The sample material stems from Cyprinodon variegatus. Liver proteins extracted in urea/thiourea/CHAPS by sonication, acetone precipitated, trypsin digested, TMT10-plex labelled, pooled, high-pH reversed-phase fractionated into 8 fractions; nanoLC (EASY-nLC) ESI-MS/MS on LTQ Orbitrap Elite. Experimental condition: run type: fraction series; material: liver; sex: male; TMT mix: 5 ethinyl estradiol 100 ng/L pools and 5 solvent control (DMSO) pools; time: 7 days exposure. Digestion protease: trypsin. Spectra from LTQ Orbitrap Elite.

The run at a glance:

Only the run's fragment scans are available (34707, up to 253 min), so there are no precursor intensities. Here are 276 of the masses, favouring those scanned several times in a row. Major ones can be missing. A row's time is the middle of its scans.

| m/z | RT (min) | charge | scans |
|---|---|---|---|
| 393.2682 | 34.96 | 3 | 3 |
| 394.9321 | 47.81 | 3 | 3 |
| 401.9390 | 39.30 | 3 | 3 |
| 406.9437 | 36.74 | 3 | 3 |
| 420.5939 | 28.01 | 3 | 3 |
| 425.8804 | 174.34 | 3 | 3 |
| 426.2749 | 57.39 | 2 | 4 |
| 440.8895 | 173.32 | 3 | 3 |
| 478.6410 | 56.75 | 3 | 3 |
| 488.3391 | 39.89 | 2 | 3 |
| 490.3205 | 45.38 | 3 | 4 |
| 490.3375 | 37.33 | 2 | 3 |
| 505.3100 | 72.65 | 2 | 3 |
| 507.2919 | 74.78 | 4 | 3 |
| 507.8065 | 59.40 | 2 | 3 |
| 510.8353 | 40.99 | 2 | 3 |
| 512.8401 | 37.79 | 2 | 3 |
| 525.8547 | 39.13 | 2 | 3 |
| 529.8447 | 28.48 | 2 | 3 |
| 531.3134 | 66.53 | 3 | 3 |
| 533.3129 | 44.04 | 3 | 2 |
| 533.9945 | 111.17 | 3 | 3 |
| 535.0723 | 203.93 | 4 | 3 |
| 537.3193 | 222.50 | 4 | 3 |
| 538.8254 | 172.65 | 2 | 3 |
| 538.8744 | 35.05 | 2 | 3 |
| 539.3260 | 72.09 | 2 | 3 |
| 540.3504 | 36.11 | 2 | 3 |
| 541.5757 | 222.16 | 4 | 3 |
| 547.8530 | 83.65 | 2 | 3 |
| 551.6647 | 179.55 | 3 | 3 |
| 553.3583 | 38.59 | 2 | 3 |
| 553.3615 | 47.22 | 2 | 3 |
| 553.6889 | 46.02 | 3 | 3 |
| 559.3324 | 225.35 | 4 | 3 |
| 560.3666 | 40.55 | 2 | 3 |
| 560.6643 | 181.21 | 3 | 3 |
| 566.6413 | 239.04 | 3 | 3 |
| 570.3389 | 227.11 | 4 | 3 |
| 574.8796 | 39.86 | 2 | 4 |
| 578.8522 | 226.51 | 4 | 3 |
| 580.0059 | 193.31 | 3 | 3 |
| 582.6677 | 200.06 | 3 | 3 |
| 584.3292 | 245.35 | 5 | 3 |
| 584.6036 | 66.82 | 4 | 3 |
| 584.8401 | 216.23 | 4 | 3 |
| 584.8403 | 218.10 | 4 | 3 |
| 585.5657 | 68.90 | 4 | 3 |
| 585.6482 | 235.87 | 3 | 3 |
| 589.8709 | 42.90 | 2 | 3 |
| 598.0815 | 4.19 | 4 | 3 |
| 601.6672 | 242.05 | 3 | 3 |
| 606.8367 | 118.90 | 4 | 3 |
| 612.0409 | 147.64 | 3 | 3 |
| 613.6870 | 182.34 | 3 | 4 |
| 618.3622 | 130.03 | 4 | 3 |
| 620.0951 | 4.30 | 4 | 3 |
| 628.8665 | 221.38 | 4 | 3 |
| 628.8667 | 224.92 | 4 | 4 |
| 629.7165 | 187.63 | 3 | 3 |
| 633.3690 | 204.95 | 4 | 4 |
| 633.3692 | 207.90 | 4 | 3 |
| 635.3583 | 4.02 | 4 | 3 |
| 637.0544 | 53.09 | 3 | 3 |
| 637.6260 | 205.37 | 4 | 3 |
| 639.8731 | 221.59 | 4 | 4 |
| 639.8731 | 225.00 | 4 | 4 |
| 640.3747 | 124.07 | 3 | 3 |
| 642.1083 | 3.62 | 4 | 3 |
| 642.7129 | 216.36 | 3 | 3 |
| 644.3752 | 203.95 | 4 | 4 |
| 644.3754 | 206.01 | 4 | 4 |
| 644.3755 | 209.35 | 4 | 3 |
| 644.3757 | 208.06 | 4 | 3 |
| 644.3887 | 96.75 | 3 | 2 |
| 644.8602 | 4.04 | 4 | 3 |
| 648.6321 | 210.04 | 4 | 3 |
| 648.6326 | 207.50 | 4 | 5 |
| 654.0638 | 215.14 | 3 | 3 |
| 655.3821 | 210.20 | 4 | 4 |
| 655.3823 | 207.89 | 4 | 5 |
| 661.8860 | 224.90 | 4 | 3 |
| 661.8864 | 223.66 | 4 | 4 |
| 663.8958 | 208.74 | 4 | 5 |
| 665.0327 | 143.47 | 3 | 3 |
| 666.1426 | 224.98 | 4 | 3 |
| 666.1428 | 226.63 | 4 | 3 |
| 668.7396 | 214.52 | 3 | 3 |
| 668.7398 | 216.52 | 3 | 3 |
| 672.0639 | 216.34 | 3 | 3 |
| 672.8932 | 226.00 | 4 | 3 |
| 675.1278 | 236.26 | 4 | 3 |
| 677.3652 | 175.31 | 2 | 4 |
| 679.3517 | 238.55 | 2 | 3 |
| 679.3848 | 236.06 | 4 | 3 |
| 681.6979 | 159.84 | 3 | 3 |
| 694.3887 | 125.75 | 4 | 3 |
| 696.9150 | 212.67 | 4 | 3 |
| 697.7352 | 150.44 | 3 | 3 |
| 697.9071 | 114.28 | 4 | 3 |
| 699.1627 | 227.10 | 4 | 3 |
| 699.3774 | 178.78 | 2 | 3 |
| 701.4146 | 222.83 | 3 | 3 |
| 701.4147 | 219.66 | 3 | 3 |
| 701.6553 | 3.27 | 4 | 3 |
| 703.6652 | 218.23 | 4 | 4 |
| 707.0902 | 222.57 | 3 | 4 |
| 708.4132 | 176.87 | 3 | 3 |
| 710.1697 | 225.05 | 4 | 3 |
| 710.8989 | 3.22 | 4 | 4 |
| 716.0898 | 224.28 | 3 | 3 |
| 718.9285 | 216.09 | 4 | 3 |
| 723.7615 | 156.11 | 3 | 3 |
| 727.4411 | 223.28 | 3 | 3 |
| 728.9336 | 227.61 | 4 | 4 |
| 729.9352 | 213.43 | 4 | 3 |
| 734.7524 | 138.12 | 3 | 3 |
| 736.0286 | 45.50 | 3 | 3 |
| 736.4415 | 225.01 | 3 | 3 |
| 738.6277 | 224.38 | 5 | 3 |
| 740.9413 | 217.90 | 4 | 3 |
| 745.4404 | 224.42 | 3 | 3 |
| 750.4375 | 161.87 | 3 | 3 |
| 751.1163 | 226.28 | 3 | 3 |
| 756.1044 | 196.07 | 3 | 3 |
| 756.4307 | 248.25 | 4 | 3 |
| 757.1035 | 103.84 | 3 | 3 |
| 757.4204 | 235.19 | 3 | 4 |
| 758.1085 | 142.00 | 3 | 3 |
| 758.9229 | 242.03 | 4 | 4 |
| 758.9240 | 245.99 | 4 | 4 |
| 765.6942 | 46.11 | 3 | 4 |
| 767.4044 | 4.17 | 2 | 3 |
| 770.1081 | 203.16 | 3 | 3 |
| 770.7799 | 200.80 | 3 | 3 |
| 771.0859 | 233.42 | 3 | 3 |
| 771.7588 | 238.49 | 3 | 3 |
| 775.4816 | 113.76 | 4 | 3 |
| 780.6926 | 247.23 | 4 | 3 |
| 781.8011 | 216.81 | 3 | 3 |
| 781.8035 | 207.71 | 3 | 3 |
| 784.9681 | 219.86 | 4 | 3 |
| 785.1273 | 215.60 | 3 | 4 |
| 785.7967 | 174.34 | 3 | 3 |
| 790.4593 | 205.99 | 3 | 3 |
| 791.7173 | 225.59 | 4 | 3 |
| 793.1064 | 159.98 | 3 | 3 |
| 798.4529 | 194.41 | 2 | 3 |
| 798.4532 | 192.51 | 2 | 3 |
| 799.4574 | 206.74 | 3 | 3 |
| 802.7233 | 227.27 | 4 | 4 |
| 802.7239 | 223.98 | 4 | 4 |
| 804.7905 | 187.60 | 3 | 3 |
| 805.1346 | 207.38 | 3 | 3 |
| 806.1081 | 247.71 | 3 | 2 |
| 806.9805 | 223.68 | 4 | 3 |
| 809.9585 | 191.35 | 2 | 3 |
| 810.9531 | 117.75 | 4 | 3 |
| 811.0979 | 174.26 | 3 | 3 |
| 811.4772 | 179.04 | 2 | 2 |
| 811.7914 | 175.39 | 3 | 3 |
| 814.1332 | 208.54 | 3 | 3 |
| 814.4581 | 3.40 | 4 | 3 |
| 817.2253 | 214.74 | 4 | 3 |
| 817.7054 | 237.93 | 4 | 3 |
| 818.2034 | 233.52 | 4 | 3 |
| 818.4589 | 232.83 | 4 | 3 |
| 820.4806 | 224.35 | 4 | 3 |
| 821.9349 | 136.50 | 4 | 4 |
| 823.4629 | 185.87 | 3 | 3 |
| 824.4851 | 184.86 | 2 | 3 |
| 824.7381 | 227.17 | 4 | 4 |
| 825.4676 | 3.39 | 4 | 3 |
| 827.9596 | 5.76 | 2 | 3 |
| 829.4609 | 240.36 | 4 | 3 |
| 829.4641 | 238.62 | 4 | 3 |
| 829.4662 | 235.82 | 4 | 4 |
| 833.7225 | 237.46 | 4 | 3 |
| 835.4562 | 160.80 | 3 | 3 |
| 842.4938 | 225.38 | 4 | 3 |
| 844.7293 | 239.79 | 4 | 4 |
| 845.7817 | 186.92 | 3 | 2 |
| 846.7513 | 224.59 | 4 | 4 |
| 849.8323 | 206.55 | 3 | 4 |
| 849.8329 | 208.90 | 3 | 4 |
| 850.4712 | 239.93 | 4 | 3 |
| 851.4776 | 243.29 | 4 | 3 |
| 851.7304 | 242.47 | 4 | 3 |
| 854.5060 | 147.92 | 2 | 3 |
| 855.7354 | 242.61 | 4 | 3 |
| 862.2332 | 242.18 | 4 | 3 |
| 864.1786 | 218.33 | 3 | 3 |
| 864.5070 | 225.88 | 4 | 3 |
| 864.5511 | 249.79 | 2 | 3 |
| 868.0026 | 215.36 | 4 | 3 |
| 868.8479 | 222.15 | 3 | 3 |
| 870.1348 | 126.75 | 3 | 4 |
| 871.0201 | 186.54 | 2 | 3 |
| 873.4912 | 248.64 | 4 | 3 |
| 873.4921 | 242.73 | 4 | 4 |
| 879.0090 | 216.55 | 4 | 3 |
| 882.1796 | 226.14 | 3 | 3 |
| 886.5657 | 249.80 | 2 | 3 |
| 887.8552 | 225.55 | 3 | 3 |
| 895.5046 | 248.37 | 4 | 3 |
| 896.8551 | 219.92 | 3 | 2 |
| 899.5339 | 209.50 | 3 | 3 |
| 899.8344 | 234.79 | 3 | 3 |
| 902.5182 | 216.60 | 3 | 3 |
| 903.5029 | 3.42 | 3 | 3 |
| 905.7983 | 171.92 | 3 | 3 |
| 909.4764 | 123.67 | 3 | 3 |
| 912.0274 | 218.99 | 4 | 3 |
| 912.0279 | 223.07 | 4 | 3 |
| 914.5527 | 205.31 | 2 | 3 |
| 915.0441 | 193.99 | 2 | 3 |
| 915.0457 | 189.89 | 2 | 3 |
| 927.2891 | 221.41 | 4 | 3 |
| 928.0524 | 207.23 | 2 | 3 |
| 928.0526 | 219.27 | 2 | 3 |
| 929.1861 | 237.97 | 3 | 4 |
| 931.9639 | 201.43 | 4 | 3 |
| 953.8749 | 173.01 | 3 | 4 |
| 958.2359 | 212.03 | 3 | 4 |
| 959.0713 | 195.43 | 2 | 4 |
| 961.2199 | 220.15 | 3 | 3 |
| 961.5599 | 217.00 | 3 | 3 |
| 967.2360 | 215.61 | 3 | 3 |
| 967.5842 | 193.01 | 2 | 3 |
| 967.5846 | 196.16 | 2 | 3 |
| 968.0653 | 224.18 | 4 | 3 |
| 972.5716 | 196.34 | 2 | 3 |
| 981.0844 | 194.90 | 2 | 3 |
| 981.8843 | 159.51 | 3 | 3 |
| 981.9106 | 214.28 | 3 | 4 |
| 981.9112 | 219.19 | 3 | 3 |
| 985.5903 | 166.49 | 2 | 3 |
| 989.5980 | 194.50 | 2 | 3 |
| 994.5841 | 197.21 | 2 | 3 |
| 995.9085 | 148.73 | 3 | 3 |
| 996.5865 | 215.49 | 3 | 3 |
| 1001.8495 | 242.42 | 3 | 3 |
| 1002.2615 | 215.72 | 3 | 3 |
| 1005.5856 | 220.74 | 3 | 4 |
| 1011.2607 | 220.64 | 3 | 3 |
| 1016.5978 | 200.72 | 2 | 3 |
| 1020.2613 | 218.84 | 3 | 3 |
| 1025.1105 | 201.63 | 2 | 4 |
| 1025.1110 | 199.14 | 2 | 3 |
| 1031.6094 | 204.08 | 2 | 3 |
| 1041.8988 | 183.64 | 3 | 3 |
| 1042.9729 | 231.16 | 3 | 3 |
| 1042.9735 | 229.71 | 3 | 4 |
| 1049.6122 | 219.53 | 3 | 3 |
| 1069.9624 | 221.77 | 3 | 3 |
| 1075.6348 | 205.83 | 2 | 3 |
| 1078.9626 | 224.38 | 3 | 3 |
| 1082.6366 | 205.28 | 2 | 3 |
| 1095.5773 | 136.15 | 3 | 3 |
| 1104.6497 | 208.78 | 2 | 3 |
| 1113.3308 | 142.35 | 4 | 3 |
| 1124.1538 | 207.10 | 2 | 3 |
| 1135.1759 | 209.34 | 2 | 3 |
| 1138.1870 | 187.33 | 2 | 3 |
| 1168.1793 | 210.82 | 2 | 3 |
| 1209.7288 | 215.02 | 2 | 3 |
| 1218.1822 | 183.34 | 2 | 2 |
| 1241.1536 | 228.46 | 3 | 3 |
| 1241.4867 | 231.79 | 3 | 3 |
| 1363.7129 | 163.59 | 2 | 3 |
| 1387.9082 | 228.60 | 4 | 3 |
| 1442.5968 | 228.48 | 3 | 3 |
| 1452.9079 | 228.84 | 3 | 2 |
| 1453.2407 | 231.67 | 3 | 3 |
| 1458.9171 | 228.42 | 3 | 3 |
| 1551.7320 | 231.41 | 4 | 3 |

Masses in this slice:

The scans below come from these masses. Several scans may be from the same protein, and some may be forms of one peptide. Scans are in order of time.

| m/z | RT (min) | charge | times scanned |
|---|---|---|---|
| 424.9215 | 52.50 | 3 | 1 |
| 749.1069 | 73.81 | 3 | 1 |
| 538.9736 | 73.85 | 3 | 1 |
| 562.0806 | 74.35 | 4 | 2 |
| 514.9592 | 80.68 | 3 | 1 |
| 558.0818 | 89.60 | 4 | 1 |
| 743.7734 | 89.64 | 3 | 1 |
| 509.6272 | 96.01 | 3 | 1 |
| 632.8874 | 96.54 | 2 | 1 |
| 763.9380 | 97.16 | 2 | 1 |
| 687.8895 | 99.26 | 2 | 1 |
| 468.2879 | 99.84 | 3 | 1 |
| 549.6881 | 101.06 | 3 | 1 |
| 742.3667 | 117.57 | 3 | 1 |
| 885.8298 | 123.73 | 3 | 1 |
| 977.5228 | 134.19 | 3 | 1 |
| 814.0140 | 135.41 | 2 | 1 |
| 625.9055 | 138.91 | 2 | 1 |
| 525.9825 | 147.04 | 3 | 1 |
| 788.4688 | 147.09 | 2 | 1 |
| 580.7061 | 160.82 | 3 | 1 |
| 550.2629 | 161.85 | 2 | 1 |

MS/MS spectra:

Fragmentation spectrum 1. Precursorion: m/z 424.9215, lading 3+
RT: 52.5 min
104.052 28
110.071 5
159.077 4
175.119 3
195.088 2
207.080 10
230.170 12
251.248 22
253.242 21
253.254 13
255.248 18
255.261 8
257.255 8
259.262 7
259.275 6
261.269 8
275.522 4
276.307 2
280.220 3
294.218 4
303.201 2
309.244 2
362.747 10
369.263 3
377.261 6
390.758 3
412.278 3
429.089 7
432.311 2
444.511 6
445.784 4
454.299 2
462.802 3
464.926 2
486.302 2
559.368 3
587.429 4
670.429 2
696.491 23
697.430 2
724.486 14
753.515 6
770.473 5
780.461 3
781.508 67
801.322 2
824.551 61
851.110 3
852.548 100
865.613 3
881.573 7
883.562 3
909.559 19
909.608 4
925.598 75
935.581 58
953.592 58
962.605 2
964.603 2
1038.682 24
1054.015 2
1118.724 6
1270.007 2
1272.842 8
Annotated peaks:
207.08 y2 +MG
587.43 b1 +(tmt)-K(tmt)
294.22 b1²⁺
724.49 b2 +H
362.75 b2²⁺
781.51 b3 +G
852.55 b4 +A
953.59 b5 +T
935.58 b5-H2O
696.49 a2
753.52 a3
824.55 a4
925.60 a5
195.09 int HG
104.05 Imm-M
110.07 Imm-H
230.17 tag ion
Assignment: (tmt)-K(tmt)HGATIMG
P(correct): 0.95
Runners-up: none
From: Hemoglobin subunit alpha-A (A0A3Q2D3G2) (or a close relative)

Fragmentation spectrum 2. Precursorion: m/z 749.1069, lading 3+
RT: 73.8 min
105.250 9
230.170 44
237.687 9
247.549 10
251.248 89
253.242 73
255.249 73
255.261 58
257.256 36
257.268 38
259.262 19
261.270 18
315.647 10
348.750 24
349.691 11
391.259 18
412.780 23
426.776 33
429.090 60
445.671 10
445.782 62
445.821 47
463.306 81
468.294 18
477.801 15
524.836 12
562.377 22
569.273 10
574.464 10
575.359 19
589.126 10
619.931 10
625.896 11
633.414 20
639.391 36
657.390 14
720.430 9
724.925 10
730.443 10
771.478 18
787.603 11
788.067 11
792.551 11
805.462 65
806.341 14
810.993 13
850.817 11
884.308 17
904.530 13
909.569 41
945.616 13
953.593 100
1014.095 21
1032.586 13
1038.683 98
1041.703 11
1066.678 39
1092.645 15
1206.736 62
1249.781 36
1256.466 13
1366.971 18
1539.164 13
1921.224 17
Annotated peaks:
463.31 y2 +SK(tmt)
562.38 y3 +V
633.41 y4 +A
805.46 y6 +GD
904.53 y7 +V
1032.59 y9 +GA
391.26 b3²⁺ +(tmt)-K(tmt)HG
426.78 b4²⁺ +A
953.59 b5 +T
1066.68 b6 +I
468.29 b5-H2O²⁺
524.84 b6-H2O²⁺
1206.74 b8-CH4SO
1038.68 a6
230.17 tag ion
Assignment: (tmt)-K(tmt)HGATIM(ox)GAVGDAVSK(tmt)
P(correct): 0.99
Runners-up: none
From: Hemoglobin subunit alpha-A (A0A3Q2D3G2) (or a close relative)

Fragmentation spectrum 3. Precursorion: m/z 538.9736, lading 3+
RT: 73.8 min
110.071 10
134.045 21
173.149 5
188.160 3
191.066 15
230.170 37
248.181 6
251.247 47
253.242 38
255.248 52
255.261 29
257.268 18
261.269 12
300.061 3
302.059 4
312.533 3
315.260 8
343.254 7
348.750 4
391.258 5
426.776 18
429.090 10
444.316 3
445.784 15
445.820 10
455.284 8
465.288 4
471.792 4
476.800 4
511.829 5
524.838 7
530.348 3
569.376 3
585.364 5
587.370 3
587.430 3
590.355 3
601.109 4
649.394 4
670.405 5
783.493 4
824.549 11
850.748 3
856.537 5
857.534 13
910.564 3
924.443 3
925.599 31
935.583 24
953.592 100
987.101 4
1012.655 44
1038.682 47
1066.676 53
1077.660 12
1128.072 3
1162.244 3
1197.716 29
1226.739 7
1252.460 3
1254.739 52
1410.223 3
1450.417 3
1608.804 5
Relative to scan 2, the neutral mass is about 630.40 Da lighter. Shared peaks include that scan's b3²⁺, b4²⁺, b5 and b6.
Annotated peaks:
134.05 y1 +D
191.07 y2 +G
587.43 b1 +(tmt)-K(tmt)
391.26 b3²⁺ +HG
426.78 b4²⁺ +A
953.59 b5 +T
1066.68 b6 +I
1197.72 b7 +M
1254.74 b8 +G
935.58 b5-H2O
524.84 b6-H2O²⁺
590.36 b7-H2O²⁺
925.60 a5
1038.68 a6
1226.74 a8
110.07 Imm-H
230.17 tag ion
Assignment: (tmt)-K(tmt)HGATIMGAVGD
P(correct): 0.99
Runners-up: none
From: Hemoglobin subunit alpha-A (A0A3Q2D3G2) (or a close relative)

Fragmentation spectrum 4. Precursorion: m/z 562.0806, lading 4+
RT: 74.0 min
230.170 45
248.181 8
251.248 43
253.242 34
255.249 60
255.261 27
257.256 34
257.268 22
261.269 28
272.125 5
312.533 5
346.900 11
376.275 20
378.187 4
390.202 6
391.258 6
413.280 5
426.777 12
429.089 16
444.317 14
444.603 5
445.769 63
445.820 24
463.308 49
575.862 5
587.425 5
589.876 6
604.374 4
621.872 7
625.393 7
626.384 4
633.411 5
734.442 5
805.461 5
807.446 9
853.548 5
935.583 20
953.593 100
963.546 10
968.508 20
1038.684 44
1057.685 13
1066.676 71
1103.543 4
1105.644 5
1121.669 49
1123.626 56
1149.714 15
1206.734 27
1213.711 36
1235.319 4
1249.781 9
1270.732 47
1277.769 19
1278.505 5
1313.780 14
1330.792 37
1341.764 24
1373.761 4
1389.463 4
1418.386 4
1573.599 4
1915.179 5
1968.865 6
The same neutral mass as scan 2, at another charge and at about the same time. Recurring here: scan 2's b3²⁺, b4²⁺, b5, b6, y2, y4 and y6.
Annotated peaks:
376.28 y1 +K(tmt)
463.31 y2 +S
633.41 y4 +AV
805.46 y6 +GD
587.43 b1 +(tmt)-K(tmt)
391.26 b3²⁺ +HG
426.78 b4²⁺ +A
953.59 b5 +T
1066.68 b6 +I
1213.71 b7 +M(ox)
1270.73 b8 +G
1341.76 b9 +A
935.58 b5-H2O
1149.71 b7-CH4SO
1206.73 b8-CH4SO
1277.77 b9-CH4SO
1038.68 a6
1313.78 a9
272.13 int VGD
230.17 tag ion
Assignment: (tmt)-K(tmt)HGATIM(ox)GAVGDAVSK(tmt)
P(correct): 0.99
Runners-up: none
From: Hemoglobin subunit alpha-A (A0A3Q2D3G2) (or a close relative)

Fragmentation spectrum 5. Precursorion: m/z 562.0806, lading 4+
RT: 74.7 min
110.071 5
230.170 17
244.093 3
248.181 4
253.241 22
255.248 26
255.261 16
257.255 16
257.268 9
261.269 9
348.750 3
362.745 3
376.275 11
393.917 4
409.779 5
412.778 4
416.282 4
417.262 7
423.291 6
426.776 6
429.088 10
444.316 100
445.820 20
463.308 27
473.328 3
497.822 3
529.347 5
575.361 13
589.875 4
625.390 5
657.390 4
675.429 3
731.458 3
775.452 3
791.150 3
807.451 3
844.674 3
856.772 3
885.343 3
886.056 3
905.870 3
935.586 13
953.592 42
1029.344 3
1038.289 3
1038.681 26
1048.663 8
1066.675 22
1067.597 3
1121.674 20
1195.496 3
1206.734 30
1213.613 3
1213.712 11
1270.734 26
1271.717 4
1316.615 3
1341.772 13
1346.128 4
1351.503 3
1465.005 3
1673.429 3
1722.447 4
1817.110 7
Same precursor as scan 4. The peaks in common include that scan's b4²⁺, b5, b6, b7, b8, b9, y1 and y2.
Annotated peaks:
376.28 y1 +K(tmt)
463.31 y2 +S
362.75 b2²⁺ +(tmt)-K(tmt)H
426.78 b4²⁺ +GA
953.59 b5 +T
1066.68 b6 +I
1213.71 b7 +M(ox)
1270.73 b8 +G
1341.77 b9 +A
935.59 b5-H2O
1048.66 b6-H2O
1206.73 b8-CH4SO
1038.68 a6
244.09 int GDA
110.07 Imm-H
230.17 tag ion
Assignment: (tmt)-K(tmt)HGATIM(ox)GAVGDAVSK(tmt)
P(correct): 0.99
Runners-up: none
From: Hemoglobin subunit alpha-A (A0A3Q2D3G2) (or a close relative)

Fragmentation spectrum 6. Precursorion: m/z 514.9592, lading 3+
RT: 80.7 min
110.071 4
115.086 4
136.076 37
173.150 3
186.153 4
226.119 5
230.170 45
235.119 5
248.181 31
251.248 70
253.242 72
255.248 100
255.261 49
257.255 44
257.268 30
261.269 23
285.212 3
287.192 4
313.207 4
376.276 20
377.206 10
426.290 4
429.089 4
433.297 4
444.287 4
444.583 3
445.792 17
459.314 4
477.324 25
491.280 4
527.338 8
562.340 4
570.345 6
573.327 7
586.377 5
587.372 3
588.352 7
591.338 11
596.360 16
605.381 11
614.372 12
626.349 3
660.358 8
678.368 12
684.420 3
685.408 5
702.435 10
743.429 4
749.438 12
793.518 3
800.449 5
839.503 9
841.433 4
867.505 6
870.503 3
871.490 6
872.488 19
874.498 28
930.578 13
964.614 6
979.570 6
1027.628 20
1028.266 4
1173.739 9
Annotated peaks:
376.28 y1 +K(tmt)
477.32 y2 +T
605.38 y3 +Q
702.44 y4 +P
377.21 b1 +(tmt)-M(ox)
591.34 b3 +LT
678.37 b4 +S
841.43 b5 +Y
459.31 y2-H2O
587.37 y3-H2O
588.35 y3-NH3
684.42 y4-H2O
685.41 y4-NH3
426.29 b2-CH4SO
527.34 b3-CH4SO
573.33 b3-H2O
614.37 b4-CH4SO
660.36 b4-H2O
136.08 Imm-Y
230.17 tag ion
Assignment: (tmt)-M(ox)LTSYPQTK(tmt)
P(correct): 0.99
Runners-up: none
From: Hemoglobin subunit alpha-A (A0A3Q2D3G2) (or a close relative)

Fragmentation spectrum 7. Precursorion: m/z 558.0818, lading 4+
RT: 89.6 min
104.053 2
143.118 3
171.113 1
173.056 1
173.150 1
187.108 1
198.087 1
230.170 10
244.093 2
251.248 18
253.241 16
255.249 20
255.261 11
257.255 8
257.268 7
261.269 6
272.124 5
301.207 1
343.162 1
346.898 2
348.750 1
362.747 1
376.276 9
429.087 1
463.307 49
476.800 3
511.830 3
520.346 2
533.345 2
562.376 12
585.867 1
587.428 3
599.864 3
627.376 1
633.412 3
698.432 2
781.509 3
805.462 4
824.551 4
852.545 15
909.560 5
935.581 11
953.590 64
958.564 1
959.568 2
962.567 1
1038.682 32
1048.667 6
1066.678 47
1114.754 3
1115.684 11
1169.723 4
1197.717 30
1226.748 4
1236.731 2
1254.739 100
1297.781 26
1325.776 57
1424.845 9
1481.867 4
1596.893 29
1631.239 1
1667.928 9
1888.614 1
Relative to scan 4, this peptide measures about 16.00 Da lighter. Recurring here: scan 4's b1, b5, b6, y1, y2, y4 and y6. Shifted by that mass: scan 4's b7 to 1197.72, b8 to 1254.74, b9 to 1325.78.
Annotated peaks:
376.28 y1 +K(tmt)
463.31 y2 +S
562.38 y3 +V
633.41 y4 +A
805.46 y6 +GD
587.43 b1 +(tmt)-K(tmt)
362.75 b2²⁺ +H
781.51 b3 +G
852.55 b4 +A
953.59 b5 +T
1066.68 b6 +I
1197.72 b7 +M
1254.74 b8 +G
1325.78 b9 +A
1424.85 b10 +V
1481.87 b11 +G
1596.89 b12 +D
1667.93 b13 +A
935.58 b5-H2O
1048.67 b6-H2O
1236.73 b8-H2O
824.55 a4
1038.68 a6
1169.72 a7
1226.75 a8
1297.78 a9
143.12 int AV-CO
171.11 int AV
173.06 int GD
187.11 int VS
244.09 int GDA
272.12 int VGD
343.16 int AVGD
104.05 Imm-M
230.17 tag ion
Assignment: (tmt)-K(tmt)HGATIMGAVGDAVSK(tmt)
P(correct): 0.99
Runners-up: none
From: Hemoglobin subunit alpha-A (A0A3Q2D3G2) (or a close relative)

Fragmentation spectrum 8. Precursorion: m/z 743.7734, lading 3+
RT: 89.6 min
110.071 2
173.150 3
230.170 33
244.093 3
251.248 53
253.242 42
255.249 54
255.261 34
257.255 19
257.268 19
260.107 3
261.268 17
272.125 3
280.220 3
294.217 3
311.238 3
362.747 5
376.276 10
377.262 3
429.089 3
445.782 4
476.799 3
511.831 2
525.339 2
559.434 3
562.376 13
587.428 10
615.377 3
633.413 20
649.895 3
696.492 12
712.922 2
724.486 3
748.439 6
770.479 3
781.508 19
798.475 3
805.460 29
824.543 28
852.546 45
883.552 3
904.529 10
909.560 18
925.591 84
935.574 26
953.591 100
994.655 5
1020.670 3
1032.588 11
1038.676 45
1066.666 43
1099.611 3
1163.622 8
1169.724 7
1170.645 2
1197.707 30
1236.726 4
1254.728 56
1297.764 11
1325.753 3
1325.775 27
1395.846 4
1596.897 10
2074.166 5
Same neutral mass as scan 7, in a different charge state and at about the same time. Shared peaks include scan 7's b7, b8, b9, b12, y1, y3, y4 and y6.
Annotated peaks:
376.28 y1 +K(tmt)
562.38 y3 +VS
633.41 y4 +A
748.44 y5 +D
805.46 y6 +G
904.53 y7 +V
1032.59 y9 +GA
1163.62 y10 +M
587.43 b1 +(tmt)-K(tmt)
294.22 b1²⁺
724.49 b2 +H
362.75 b2²⁺
781.51 b3 +G
852.55 b4 +A
953.59 b5 +T
1066.67 b6 +I
1197.71 b7 +M
1254.73 b8 +G
1325.78 b9 +A
712.92 b10²⁺ +V
1596.90 b12 +GD
935.57 b5-H2O
1236.73 b8-H2O
559.43 a1
696.49 a2
925.59 a5
1038.68 a6
1169.72 a7
244.09 int GDA
260.11 int MGA
272.13 int VGD
110.07 Imm-H
230.17 tag ion
Assignment: (tmt)-K(tmt)HGATIMGAVGDAVSK(tmt)
P(correct): 0.99
Runners-up: none
From: Hemoglobin subunit alpha-A (A0A3Q2D3G2) (or a close relative)

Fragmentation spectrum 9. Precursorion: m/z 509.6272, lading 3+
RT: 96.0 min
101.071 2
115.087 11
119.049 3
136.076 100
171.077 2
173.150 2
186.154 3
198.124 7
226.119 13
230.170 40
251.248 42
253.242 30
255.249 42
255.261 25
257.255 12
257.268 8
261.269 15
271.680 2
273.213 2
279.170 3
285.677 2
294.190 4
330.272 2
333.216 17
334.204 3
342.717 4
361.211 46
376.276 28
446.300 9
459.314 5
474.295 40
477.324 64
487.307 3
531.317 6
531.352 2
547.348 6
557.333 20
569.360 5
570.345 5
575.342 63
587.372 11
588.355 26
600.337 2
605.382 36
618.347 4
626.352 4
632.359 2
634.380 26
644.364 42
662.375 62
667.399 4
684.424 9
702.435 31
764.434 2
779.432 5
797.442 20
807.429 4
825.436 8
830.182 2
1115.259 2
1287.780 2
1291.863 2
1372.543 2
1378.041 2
Compared with scan 6, this peptide measures about 16.00 Da lighter. Recurring here: that scan's y1, y2, y3 and y4. Moved by the same mass: that scan's b1 to 361.21, b3 to 575.34, b4 to 662.38, b5 to 825.44.
Annotated peaks:
376.28 y1 +K(tmt)
477.32 y2 +T
605.38 y3 +Q
702.44 y4 +P
361.21 b1 +(tmt)-M
474.30 b2 +L
575.34 b3 +T
662.38 b4 +S
825.44 b5 +Y
459.31 y2-H2O
587.37 y3-H2O
588.36 y3-NH3
294.19 y3-H2O²⁺
684.42 y4-H2O
342.72 y4-H2O²⁺
557.33 b3-H2O
644.36 b4-H2O
807.43 b5-H2O
333.22 a1
446.30 a2
547.35 a3
634.38 a4
797.44 a5
198.12 int PQ-CO
226.12 int PQ
101.07 Imm-Q
136.08 Imm-Y
230.17 tag ion
Assignment: (tmt)-MLTSYPQTK(tmt)
P(correct): 0.99
Runners-up: none
From: Hemoglobin subunit alpha-A (A0A3Q2D3G2) (or a close relative)

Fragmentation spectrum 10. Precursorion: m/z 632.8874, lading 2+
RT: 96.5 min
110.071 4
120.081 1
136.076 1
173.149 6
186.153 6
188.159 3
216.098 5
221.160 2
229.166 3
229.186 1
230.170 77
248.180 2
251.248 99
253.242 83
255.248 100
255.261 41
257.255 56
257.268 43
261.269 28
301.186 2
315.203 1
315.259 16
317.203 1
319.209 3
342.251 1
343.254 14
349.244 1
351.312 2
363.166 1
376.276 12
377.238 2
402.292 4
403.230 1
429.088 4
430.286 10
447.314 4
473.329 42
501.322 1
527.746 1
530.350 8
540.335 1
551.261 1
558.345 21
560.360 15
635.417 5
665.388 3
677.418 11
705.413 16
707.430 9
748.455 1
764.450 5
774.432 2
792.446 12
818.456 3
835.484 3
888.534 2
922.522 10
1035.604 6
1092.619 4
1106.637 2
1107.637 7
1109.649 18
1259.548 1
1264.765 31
Annotated peaks:
376.28 y1 +K(tmt)
473.33 y2 +P
560.36 y3 +S
707.43 y4 +F
835.48 y5 +Q
922.52 y6 +S
343.25 b1 +(tmt)-L
430.29 b2 +S
558.35 b3 +Q
705.41 b4 +F
792.45 b5 +S
818.46 y5-NH3
540.34 b3-H2O
774.43 b5-H2O
315.26 a1
402.29 a2
530.35 a3
677.42 a4
764.45 a5
1264.77 p
363.17 int SQF
120.08 Imm-F
230.17 tag ion
Assignment: (tmt)-LSQFSPK(tmt)
P(correct): 0.60
Runners-up: (tmt)-LQSFSPK(tmt), probability 0.10; something unlisted, probability 0.30
Two adjacent residues could be the other way round.

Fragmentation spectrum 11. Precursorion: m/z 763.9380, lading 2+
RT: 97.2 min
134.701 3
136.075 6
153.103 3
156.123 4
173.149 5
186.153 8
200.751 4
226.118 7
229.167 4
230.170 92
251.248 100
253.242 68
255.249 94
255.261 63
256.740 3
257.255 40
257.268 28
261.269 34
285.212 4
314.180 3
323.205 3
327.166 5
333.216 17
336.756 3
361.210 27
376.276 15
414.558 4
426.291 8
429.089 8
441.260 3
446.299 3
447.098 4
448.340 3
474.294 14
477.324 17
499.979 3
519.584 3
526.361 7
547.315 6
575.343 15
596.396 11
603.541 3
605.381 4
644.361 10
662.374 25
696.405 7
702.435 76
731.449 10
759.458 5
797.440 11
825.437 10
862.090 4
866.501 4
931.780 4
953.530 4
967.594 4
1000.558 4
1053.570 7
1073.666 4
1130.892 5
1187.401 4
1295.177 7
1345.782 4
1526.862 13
The same neutral mass as scan 9, in a different charge state. Shared peaks include scan 9's b2, b3, b4, b5, y1, y2, y3 and y4.
Annotated peaks:
376.28 y1 +K(tmt)
477.32 y2 +T
605.38 y3 +Q
702.44 y4 +P
1053.57 y7 +TSY
361.21 b1 +(tmt)-M
474.29 b2 +L
575.34 b3 +T
662.37 b4 +S
825.44 b5 +Y
644.36 b4-H2O
333.22 a1
446.30 a2
797.44 a5
1526.86 p
327.17 int PQT
136.08 Imm-Y
230.17 tag ion
Assignment: (tmt)-MLTSYPQTK(tmt)
P(correct): 0.99
Runners-up: none
From: Hemoglobin subunit alpha-A (A0A3Q2D3G2) (or a close relative)

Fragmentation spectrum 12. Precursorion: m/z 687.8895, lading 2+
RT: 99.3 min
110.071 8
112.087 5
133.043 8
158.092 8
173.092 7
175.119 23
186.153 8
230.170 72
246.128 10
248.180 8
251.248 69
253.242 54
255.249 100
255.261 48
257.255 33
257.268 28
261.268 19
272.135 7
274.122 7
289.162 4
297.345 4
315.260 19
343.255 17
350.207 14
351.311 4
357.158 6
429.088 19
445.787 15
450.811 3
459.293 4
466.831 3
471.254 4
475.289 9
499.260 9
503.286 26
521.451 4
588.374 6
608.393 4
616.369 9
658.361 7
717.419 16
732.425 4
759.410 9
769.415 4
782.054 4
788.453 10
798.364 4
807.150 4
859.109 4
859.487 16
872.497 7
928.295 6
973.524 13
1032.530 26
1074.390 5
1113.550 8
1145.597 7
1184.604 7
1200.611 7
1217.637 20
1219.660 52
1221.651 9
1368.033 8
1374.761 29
Annotated peaks:
175.12 y1 +R
289.16 y2 +N
658.36 y6
759.41 y7 +T
872.50 y8 +I
1032.53 y9 +C(cam)
343.26 b1 +(tmt)-L
503.29 b2 +C(cam)
616.37 b3 +I
717.42 b4 +T
788.45 b5 +A
859.49 b6 +A
158.09 y1-NH3
272.14 y2-NH3
499.26 y4-NH3
315.26 a1
475.29 a2
588.37 a3
112.09 Imm-R-NH3
133.04 Imm-C(cam)
230.17 tag ion
Assignment: (tmt)-LC(cam)ITAANINR
P(correct): 0.99
Runners-up: none
From: Peroxisomal biogenesis factor 11 alpha (A0A3Q2GJZ4)

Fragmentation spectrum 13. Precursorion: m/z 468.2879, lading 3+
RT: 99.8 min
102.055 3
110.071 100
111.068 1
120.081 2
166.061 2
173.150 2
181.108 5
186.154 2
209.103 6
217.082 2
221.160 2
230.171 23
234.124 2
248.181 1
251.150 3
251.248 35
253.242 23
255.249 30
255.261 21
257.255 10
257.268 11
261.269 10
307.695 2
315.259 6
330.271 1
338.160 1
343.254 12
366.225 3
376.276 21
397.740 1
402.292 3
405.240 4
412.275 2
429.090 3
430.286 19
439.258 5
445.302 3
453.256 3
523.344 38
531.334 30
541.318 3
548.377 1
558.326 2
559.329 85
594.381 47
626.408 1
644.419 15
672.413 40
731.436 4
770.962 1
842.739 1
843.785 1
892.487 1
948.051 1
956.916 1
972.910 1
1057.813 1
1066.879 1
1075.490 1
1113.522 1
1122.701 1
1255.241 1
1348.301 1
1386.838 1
Annotated peaks:
376.28 y1 +K(tmt)
523.34 y2 +F
594.38 y3 +A
731.44 y4 +H
366.23 y4²⁺
343.25 b1 +(tmt)-L
430.29 b2 +S
559.33 b3 +E
672.41 b4 +L
405.24 b5²⁺ +H
412.28 b2-H2O
541.32 b3-H2O
315.26 a1
402.29 a2
531.33 a3
644.42 a4
181.11 int HA-CO
209.10 int HA
217.08 int SE
251.15 int LH
102.06 Imm-E
110.07 Imm-H
120.08 Imm-F
230.17 tag ion
Assignment: (tmt)-LSELHAFK(tmt)
P(correct): 0.99
Runners-up: none
From: Hemoglobin subunit alpha-A (A0A3Q2D3G2) (or a close relative)

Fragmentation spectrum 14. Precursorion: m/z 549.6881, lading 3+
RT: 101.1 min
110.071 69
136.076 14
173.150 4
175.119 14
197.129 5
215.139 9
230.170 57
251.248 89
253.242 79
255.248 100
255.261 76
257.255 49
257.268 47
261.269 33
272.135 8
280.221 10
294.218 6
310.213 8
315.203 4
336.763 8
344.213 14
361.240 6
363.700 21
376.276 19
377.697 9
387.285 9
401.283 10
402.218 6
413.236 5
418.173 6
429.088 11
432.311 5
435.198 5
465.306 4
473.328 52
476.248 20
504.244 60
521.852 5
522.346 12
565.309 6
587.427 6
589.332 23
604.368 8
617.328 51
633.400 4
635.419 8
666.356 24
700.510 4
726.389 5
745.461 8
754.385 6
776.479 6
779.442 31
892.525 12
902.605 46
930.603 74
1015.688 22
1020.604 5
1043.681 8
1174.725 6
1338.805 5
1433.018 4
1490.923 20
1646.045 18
Annotated peaks:
376.28 y1 +K(tmt)
473.33 y2 +P
604.37 y3 +M
587.43 b1 +(tmt)-K(tmt)
294.22 b1²⁺
700.51 b2 +I
401.28 b3²⁺ +T
930.60 b4 +E
1043.68 b5 +L
522.35 b5²⁺
1174.73 b6 +M
902.61 a4
1015.69 a5
230.17 tag ion
Assignment: (tmt)-K(tmt)ITELMPK(tmt)
P(correct): 0.90
Runners-up: none
From: Mesencephalic astrocyte-derived neurotrophic factor (A0A3Q2EF80)

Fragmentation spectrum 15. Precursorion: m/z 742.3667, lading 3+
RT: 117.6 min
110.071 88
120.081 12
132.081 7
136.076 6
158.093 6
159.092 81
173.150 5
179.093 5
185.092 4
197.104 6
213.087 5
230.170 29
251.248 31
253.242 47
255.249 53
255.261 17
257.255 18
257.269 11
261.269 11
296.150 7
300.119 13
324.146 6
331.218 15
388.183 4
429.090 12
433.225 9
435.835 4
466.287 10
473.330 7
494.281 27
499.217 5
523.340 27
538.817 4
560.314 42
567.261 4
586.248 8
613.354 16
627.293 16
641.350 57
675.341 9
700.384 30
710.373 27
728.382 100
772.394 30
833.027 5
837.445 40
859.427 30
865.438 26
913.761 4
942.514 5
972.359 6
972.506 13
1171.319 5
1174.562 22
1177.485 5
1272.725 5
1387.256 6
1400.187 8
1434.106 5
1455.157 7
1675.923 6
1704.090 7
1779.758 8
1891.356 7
Annotated peaks:
560.31 y5
675.34 y6 +D
772.39 y7 +P
859.43 y8 +S
972.51 y9 +L
1174.56 y11 +SD
331.22 b1 +(tmt)-T
494.28 b2 +Y
641.35 b3 +F
728.38 b4 +S
865.44 b5 +H
433.23 b5²⁺
627.29 b8²⁺ +WSD
158.09 y1-NH3
710.37 b4-H2O
466.29 a2
613.35 a3
700.38 a4
837.45 a5
185.09 int SP
213.09 int PD
296.15 int HW-CO
300.12 int SPD
324.15 int HW
499.22 int PDSAQ
110.07 Imm-H
120.08 Imm-F
136.08 Imm-Y
159.09 Imm-W
230.17 tag ion
Assignment: (tmt)-TYFSHWSDLSPDSAQVR
P(correct): 0.99
Runners-up: none
From: Hemoglobin subunit alpha-A (A0A3Q2D3G2) (or a close relative)

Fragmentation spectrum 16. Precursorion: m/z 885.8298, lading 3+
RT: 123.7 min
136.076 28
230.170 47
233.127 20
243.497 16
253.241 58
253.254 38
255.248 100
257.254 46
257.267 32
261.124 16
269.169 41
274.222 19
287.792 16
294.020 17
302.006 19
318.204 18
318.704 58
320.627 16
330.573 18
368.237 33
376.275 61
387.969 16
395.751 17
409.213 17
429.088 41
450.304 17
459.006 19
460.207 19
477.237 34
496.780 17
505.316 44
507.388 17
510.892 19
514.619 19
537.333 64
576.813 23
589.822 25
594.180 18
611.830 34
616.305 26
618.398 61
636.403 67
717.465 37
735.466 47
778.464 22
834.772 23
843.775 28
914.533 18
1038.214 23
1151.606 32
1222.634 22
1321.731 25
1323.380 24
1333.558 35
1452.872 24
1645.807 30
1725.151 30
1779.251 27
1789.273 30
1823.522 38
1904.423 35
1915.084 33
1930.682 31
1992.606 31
Annotated peaks:
376.28 y1 +K(tmt)
505.32 y2 +E
618.40 y3 +I
717.47 y4 +V
537.33 b3 +(tmt)-LGH
269.17 b3²⁺
636.40 b4 +V
318.70 b4²⁺
735.47 b5 +V
368.24 b5²⁺
1151.61 b9
1222.63 b10 +A
611.83 b10²⁺
616.31 int PYQQV
136.08 Imm-Y
230.17 tag ion
Assignment: (tmt)-LGHVVMGNNAISPYQQVIEK(tmt)
P(correct): 0.90
Runners-up: none
From: Eukaryotic translation initiation factor 3 subunit E (EIF3E, A0A3Q2E2Y7)

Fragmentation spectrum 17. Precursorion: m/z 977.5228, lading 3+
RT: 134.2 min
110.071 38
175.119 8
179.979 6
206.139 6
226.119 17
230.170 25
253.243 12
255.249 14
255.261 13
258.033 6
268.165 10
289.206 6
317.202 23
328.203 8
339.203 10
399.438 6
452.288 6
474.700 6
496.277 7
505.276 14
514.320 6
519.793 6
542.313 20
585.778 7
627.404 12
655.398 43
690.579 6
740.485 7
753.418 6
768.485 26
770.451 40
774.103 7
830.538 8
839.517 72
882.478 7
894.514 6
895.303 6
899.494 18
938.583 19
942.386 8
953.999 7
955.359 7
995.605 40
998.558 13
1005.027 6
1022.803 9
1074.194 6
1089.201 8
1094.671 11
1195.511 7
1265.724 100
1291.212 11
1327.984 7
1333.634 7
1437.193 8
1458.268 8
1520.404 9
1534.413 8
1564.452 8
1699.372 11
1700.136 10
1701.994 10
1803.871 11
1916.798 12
Annotated peaks:
175.12 y1 +R
770.45 y7
899.49 y8 +E
998.56 y9 +V
1265.72 y12 +PAV
317.20 b1 +(tmt)-S
542.31 b3 +PQ
655.40 b4 +L
768.49 b5 +L
839.52 b6 +A
938.58 b7 +V
995.61 b8 +G
1094.67 b9 +V
328.20 y6-H2O²⁺
753.42 y7-NH3
882.48 y8-NH3
289.21 a1
514.32 a3
627.40 a4
740.49 a5
226.12 int PQ
268.17 int PAV
339.20 int PQL
452.29 int PQLL
496.28 int PAVVE
110.07 Imm-H
230.17 tag ion
Assignment: (tmt)-SPQLLAVGVNC(cam)C(cam)HPAVVEPLLNSAR
P(correct): 0.99
Runners-up: none
From: Zgc:172121 (A0A3Q2C8Q2)

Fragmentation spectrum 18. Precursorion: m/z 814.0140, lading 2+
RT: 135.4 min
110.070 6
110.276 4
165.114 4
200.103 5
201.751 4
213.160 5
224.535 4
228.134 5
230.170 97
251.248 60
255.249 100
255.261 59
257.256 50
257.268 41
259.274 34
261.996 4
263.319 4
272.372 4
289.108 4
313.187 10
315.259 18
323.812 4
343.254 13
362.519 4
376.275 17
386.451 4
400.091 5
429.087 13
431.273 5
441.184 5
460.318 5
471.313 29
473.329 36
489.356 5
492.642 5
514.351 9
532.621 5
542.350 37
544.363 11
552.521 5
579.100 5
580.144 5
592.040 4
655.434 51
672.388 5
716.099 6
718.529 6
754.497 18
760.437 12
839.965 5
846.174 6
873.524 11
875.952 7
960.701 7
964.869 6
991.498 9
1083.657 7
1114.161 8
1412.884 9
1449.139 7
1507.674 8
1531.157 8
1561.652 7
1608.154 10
Annotated peaks:
376.28 y1 +K(tmt)
473.33 y2 +P
544.36 y3 +A
760.44 y5 +SE
873.52 y6 +L
343.25 b1 +(tmt)-L
471.31 b2 +Q
542.35 b3 +A
655.43 b4 +L
754.50 b5 +V
1083.66 b8 +LSE
315.26 a1
514.35 a3
313.19 int QAL
230.17 tag ion
Assignment: (tmt)-LQALVLSEAPK(tmt)
P(correct): 0.99
Runners-up: none
From: 2-oxo-4-hydroxy-4-carboxy-5-ureidoimidazoline decarboxylase (A0A3Q2CLX0)

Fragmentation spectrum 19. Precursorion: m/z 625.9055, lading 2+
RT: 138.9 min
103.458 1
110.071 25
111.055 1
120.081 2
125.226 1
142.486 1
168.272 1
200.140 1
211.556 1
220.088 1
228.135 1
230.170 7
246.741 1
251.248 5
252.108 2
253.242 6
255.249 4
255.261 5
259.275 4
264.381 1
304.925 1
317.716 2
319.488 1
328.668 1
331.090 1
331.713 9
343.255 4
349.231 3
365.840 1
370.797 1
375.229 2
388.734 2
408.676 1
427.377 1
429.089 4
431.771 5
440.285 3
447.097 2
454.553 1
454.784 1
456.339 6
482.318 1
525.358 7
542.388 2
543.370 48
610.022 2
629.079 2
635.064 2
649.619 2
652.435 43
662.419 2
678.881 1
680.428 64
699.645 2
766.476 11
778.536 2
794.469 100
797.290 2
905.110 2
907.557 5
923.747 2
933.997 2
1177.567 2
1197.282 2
Annotated peaks:
454.78 y8²⁺
343.26 b1 +(tmt)-I
456.34 b2 +L
543.37 b3 +S
680.43 b4 +H
794.47 b5 +N
907.56 b6 +I
525.36 b3-H2O
662.42 b4-H2O
331.71 b4-H2O²⁺
388.73 b5-H2O²⁺
652.44 a4
766.48 a5
200.14 int NI-CO
228.14 int NI
252.11 int HN
110.07 Imm-H
230.17 tag ion
Assignment: (tmt)-ILSHNIILV
P(correct): 0.95
Runners-up: none
From: Hemoglobin subunit alpha-A (A0A3Q2D3G2) (or a close relative)

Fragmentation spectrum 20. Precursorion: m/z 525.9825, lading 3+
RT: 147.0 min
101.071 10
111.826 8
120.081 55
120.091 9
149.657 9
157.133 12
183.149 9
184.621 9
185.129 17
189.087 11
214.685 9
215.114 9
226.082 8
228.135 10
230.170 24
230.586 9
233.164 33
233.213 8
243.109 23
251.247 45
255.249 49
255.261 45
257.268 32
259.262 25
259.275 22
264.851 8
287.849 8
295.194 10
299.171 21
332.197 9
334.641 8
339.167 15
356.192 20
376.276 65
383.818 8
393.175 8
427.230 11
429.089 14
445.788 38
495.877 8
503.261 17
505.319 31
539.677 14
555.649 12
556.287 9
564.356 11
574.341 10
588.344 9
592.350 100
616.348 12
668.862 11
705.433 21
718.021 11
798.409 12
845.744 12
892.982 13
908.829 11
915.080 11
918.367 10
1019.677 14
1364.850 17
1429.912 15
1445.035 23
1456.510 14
Annotated peaks:
376.28 y1 +K(tmt)
505.32 y2 +E
592.35 y3 +S
705.43 y4 +L
503.26 b4
616.35 b5 +L
574.34 y3-H2O
233.16 a2
299.17 int NLA
356.19 int LQN
427.23 int QNLA
101.07 Imm-Q
120.08 Imm-F
230.17 tag ion
Assignment: FLQNLALALSEK(tmt)
P(correct): 0.99
Runners-up: none
From: Hemoglobin subunit alpha-A (A0A3Q2D3G2) (or a close relative)

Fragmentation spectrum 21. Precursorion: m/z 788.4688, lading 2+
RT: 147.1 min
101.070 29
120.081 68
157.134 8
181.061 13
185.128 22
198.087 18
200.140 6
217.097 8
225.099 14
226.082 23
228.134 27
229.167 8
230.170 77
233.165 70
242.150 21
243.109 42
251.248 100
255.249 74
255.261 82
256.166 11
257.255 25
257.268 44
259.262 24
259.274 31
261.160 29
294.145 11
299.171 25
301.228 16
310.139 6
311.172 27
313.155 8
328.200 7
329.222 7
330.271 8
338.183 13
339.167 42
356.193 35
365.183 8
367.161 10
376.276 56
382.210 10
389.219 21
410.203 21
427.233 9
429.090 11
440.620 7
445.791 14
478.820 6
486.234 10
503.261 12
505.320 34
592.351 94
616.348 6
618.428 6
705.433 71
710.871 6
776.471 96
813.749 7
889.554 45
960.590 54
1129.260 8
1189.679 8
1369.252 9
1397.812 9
The same neutral mass as scan 20, in a different charge state and at about the same time. Shared peaks include scan 20's b4, b5, y1, y2, y3 and y4.
Annotated peaks:
376.28 y1 +K(tmt)
505.32 y2 +E
592.35 y3 +S
705.43 y4 +L
776.47 y5 +A
889.55 y6 +L
960.59 y7 +A
261.16 b2 +FL
389.22 b3 +Q
503.26 b4 +N
616.35 b5 +L
486.23 b4-NH3
233.17 a2
256.17 int ALA
299.17 int NLA
356.19 int LQN
427.23 int QNLA
101.07 Imm-Q
120.08 Imm-F
230.17 tag ion
Assignment: FLQNLALALSEK(tmt)
P(correct): 0.99
Runners-up: none
From: Hemoglobin subunit alpha-A (A0A3Q2D3G2) (or a close relative)

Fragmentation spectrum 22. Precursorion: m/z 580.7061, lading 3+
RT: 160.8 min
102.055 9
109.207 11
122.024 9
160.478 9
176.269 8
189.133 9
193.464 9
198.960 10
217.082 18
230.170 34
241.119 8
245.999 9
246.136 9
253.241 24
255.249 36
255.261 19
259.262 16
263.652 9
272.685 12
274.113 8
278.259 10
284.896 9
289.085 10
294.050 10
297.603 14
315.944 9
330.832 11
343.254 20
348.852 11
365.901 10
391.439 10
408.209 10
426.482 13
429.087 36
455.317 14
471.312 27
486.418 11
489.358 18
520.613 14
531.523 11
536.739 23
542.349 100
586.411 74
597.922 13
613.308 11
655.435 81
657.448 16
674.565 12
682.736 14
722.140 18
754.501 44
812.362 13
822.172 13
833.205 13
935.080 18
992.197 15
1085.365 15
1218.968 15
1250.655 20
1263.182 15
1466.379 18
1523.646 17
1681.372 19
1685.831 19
Compared with scan 18, the neutral mass is about 113.08 Da heavier. Shared peaks include that scan's b1, b2, b3, b4 and b5. Shifted by that mass: that scan's y1 to 489.36 (y2 here), y2 to 586.41 (y3 here), y3 to 657.45 (y4 here).
Annotated peaks:
489.36 y2 +K(tmt)L
586.41 y3 +P
657.45 y4 +A
343.25 b1 +(tmt)-L
471.31 b2 +Q
542.35 b3 +A
655.44 b4 +L
754.50 b5 +V
102.06 Imm-E
230.17 tag ion
Assignment: (tmt)-LQALVLSEAPK(tmt)L
P(correct): 0.99
Runners-up: none
From: 2-oxo-4-hydroxy-4-carboxy-5-ureidoimidazoline decarboxylase (A0A3Q2CLX0)

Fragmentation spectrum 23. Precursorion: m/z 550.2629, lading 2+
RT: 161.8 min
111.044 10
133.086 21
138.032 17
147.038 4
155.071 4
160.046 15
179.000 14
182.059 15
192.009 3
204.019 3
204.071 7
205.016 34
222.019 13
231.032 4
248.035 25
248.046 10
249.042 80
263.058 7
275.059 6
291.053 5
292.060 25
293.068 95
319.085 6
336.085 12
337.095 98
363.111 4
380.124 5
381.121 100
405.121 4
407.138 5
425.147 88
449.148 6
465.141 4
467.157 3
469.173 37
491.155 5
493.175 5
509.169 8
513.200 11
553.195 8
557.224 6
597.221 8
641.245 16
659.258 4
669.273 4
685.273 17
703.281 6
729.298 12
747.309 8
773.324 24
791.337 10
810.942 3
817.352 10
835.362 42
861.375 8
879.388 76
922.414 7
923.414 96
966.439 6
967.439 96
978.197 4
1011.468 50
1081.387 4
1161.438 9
Annotated peaks: none made
Assignment: no confident match

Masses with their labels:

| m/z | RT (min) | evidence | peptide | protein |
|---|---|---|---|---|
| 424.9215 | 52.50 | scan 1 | (tmt)-K(tmt)HGATIMG | Hemoglobin subunit alpha-A (A0A3Q2D3G2) (or a close relative) |
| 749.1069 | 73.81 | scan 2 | (tmt)-K(tmt)HGATIM(ox)GAVGDAVSK(tmt) | Hemoglobin subunit alpha-A (A0A3Q2D3G2) (or a close relative) |
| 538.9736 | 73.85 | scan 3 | (tmt)-K(tmt)HGATIMGAVGD | Hemoglobin subunit alpha-A (A0A3Q2D3G2) (or a close relative) |
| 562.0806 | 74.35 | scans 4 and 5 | (tmt)-K(tmt)HGATIM(ox)GAVGDAVSK(tmt) | Hemoglobin subunit alpha-A (A0A3Q2D3G2) (or a close relative) |
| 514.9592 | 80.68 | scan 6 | (tmt)-M(ox)LTSYPQTK(tmt) | Hemoglobin subunit alpha-A (A0A3Q2D3G2) (or a close relative) |
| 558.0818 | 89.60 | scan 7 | (tmt)-K(tmt)HGATIMGAVGDAVSK(tmt) | Hemoglobin subunit alpha-A (A0A3Q2D3G2) (or a close relative) |
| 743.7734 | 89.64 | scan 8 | (tmt)-K(tmt)HGATIMGAVGDAVSK(tmt) | Hemoglobin subunit alpha-A (A0A3Q2D3G2) (or a close relative) |
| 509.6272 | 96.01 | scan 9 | (tmt)-MLTSYPQTK(tmt) | Hemoglobin subunit alpha-A (A0A3Q2D3G2) (or a close relative) |
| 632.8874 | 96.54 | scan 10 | (tmt)-LSQFSPK(tmt) (uncertain) | - |
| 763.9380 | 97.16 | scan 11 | (tmt)-MLTSYPQTK(tmt) | Hemoglobin subunit alpha-A (A0A3Q2D3G2) (or a close relative) |
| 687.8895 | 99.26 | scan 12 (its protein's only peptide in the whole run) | (tmt)-LC(cam)ITAANINR | Peroxisomal biogenesis factor 11 alpha (A0A3Q2GJZ4) (rests on one peptide) |
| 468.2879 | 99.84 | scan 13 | (tmt)-LSELHAFK(tmt) | Hemoglobin subunit alpha-A (A0A3Q2D3G2) (or a close relative) |
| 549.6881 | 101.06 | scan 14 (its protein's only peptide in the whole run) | (tmt)-K(tmt)ITELMPK(tmt) | Mesencephalic astrocyte-derived neurotrophic factor (A0A3Q2EF80) (rests on one peptide) |
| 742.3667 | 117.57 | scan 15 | (tmt)-TYFSHWSDLSPDSAQVR | Hemoglobin subunit alpha-A (A0A3Q2D3G2) (or a close relative) |
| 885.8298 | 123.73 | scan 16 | (tmt)-LGHVVMGNNAISPYQQVIEK(tmt) | EIF3E |
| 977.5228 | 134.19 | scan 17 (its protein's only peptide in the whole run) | (tmt)-SPQLLAVGVNC(cam)C(cam)HPAVVEPLLNSAR | Zgc:172121 (A0A3Q2C8Q2) (rests on one peptide) |
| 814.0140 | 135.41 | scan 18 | (tmt)-LQALVLSEAPK(tmt) | 2-oxo-4-hydroxy-4-carboxy-5-ureidoimidazoline decarboxylase (A0A3Q2CLX0) |
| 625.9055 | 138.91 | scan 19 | (tmt)-ILSHNIILV | Hemoglobin subunit alpha-A (A0A3Q2D3G2) (or a close relative) |
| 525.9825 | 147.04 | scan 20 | FLQNLALALSEK(tmt) | Hemoglobin subunit alpha-A (A0A3Q2D3G2) (or a close relative) |
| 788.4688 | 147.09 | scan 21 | FLQNLALALSEK(tmt) | Hemoglobin subunit alpha-A (A0A3Q2D3G2) (or a close relative) |
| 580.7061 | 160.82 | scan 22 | (tmt)-LQALVLSEAPK(tmt)L | 2-oxo-4-hydroxy-4-carboxy-5-ureidoimidazoline decarboxylase (A0A3Q2CLX0) |
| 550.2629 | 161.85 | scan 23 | unlabelled | - |

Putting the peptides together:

- Scans 1, 2, 3, 4, 5, 6, 7, 8, 9, 11, 13, 15, 19, 20 and 21: 8 peptides of Hemoglobin subunit alpha-A (A0A3Q2D3G2). These scans cover residues 33-74, 85-92, 102-110 and 130-141 of its 143 residues.
- Scans 18 and 22: 2 peptides of 2-oxo-4-hydroxy-4-carboxy-5-ureidoimidazoline decarboxylase (A0A3Q2CLX0). These scans cover residues 162-173 of its 173 residues.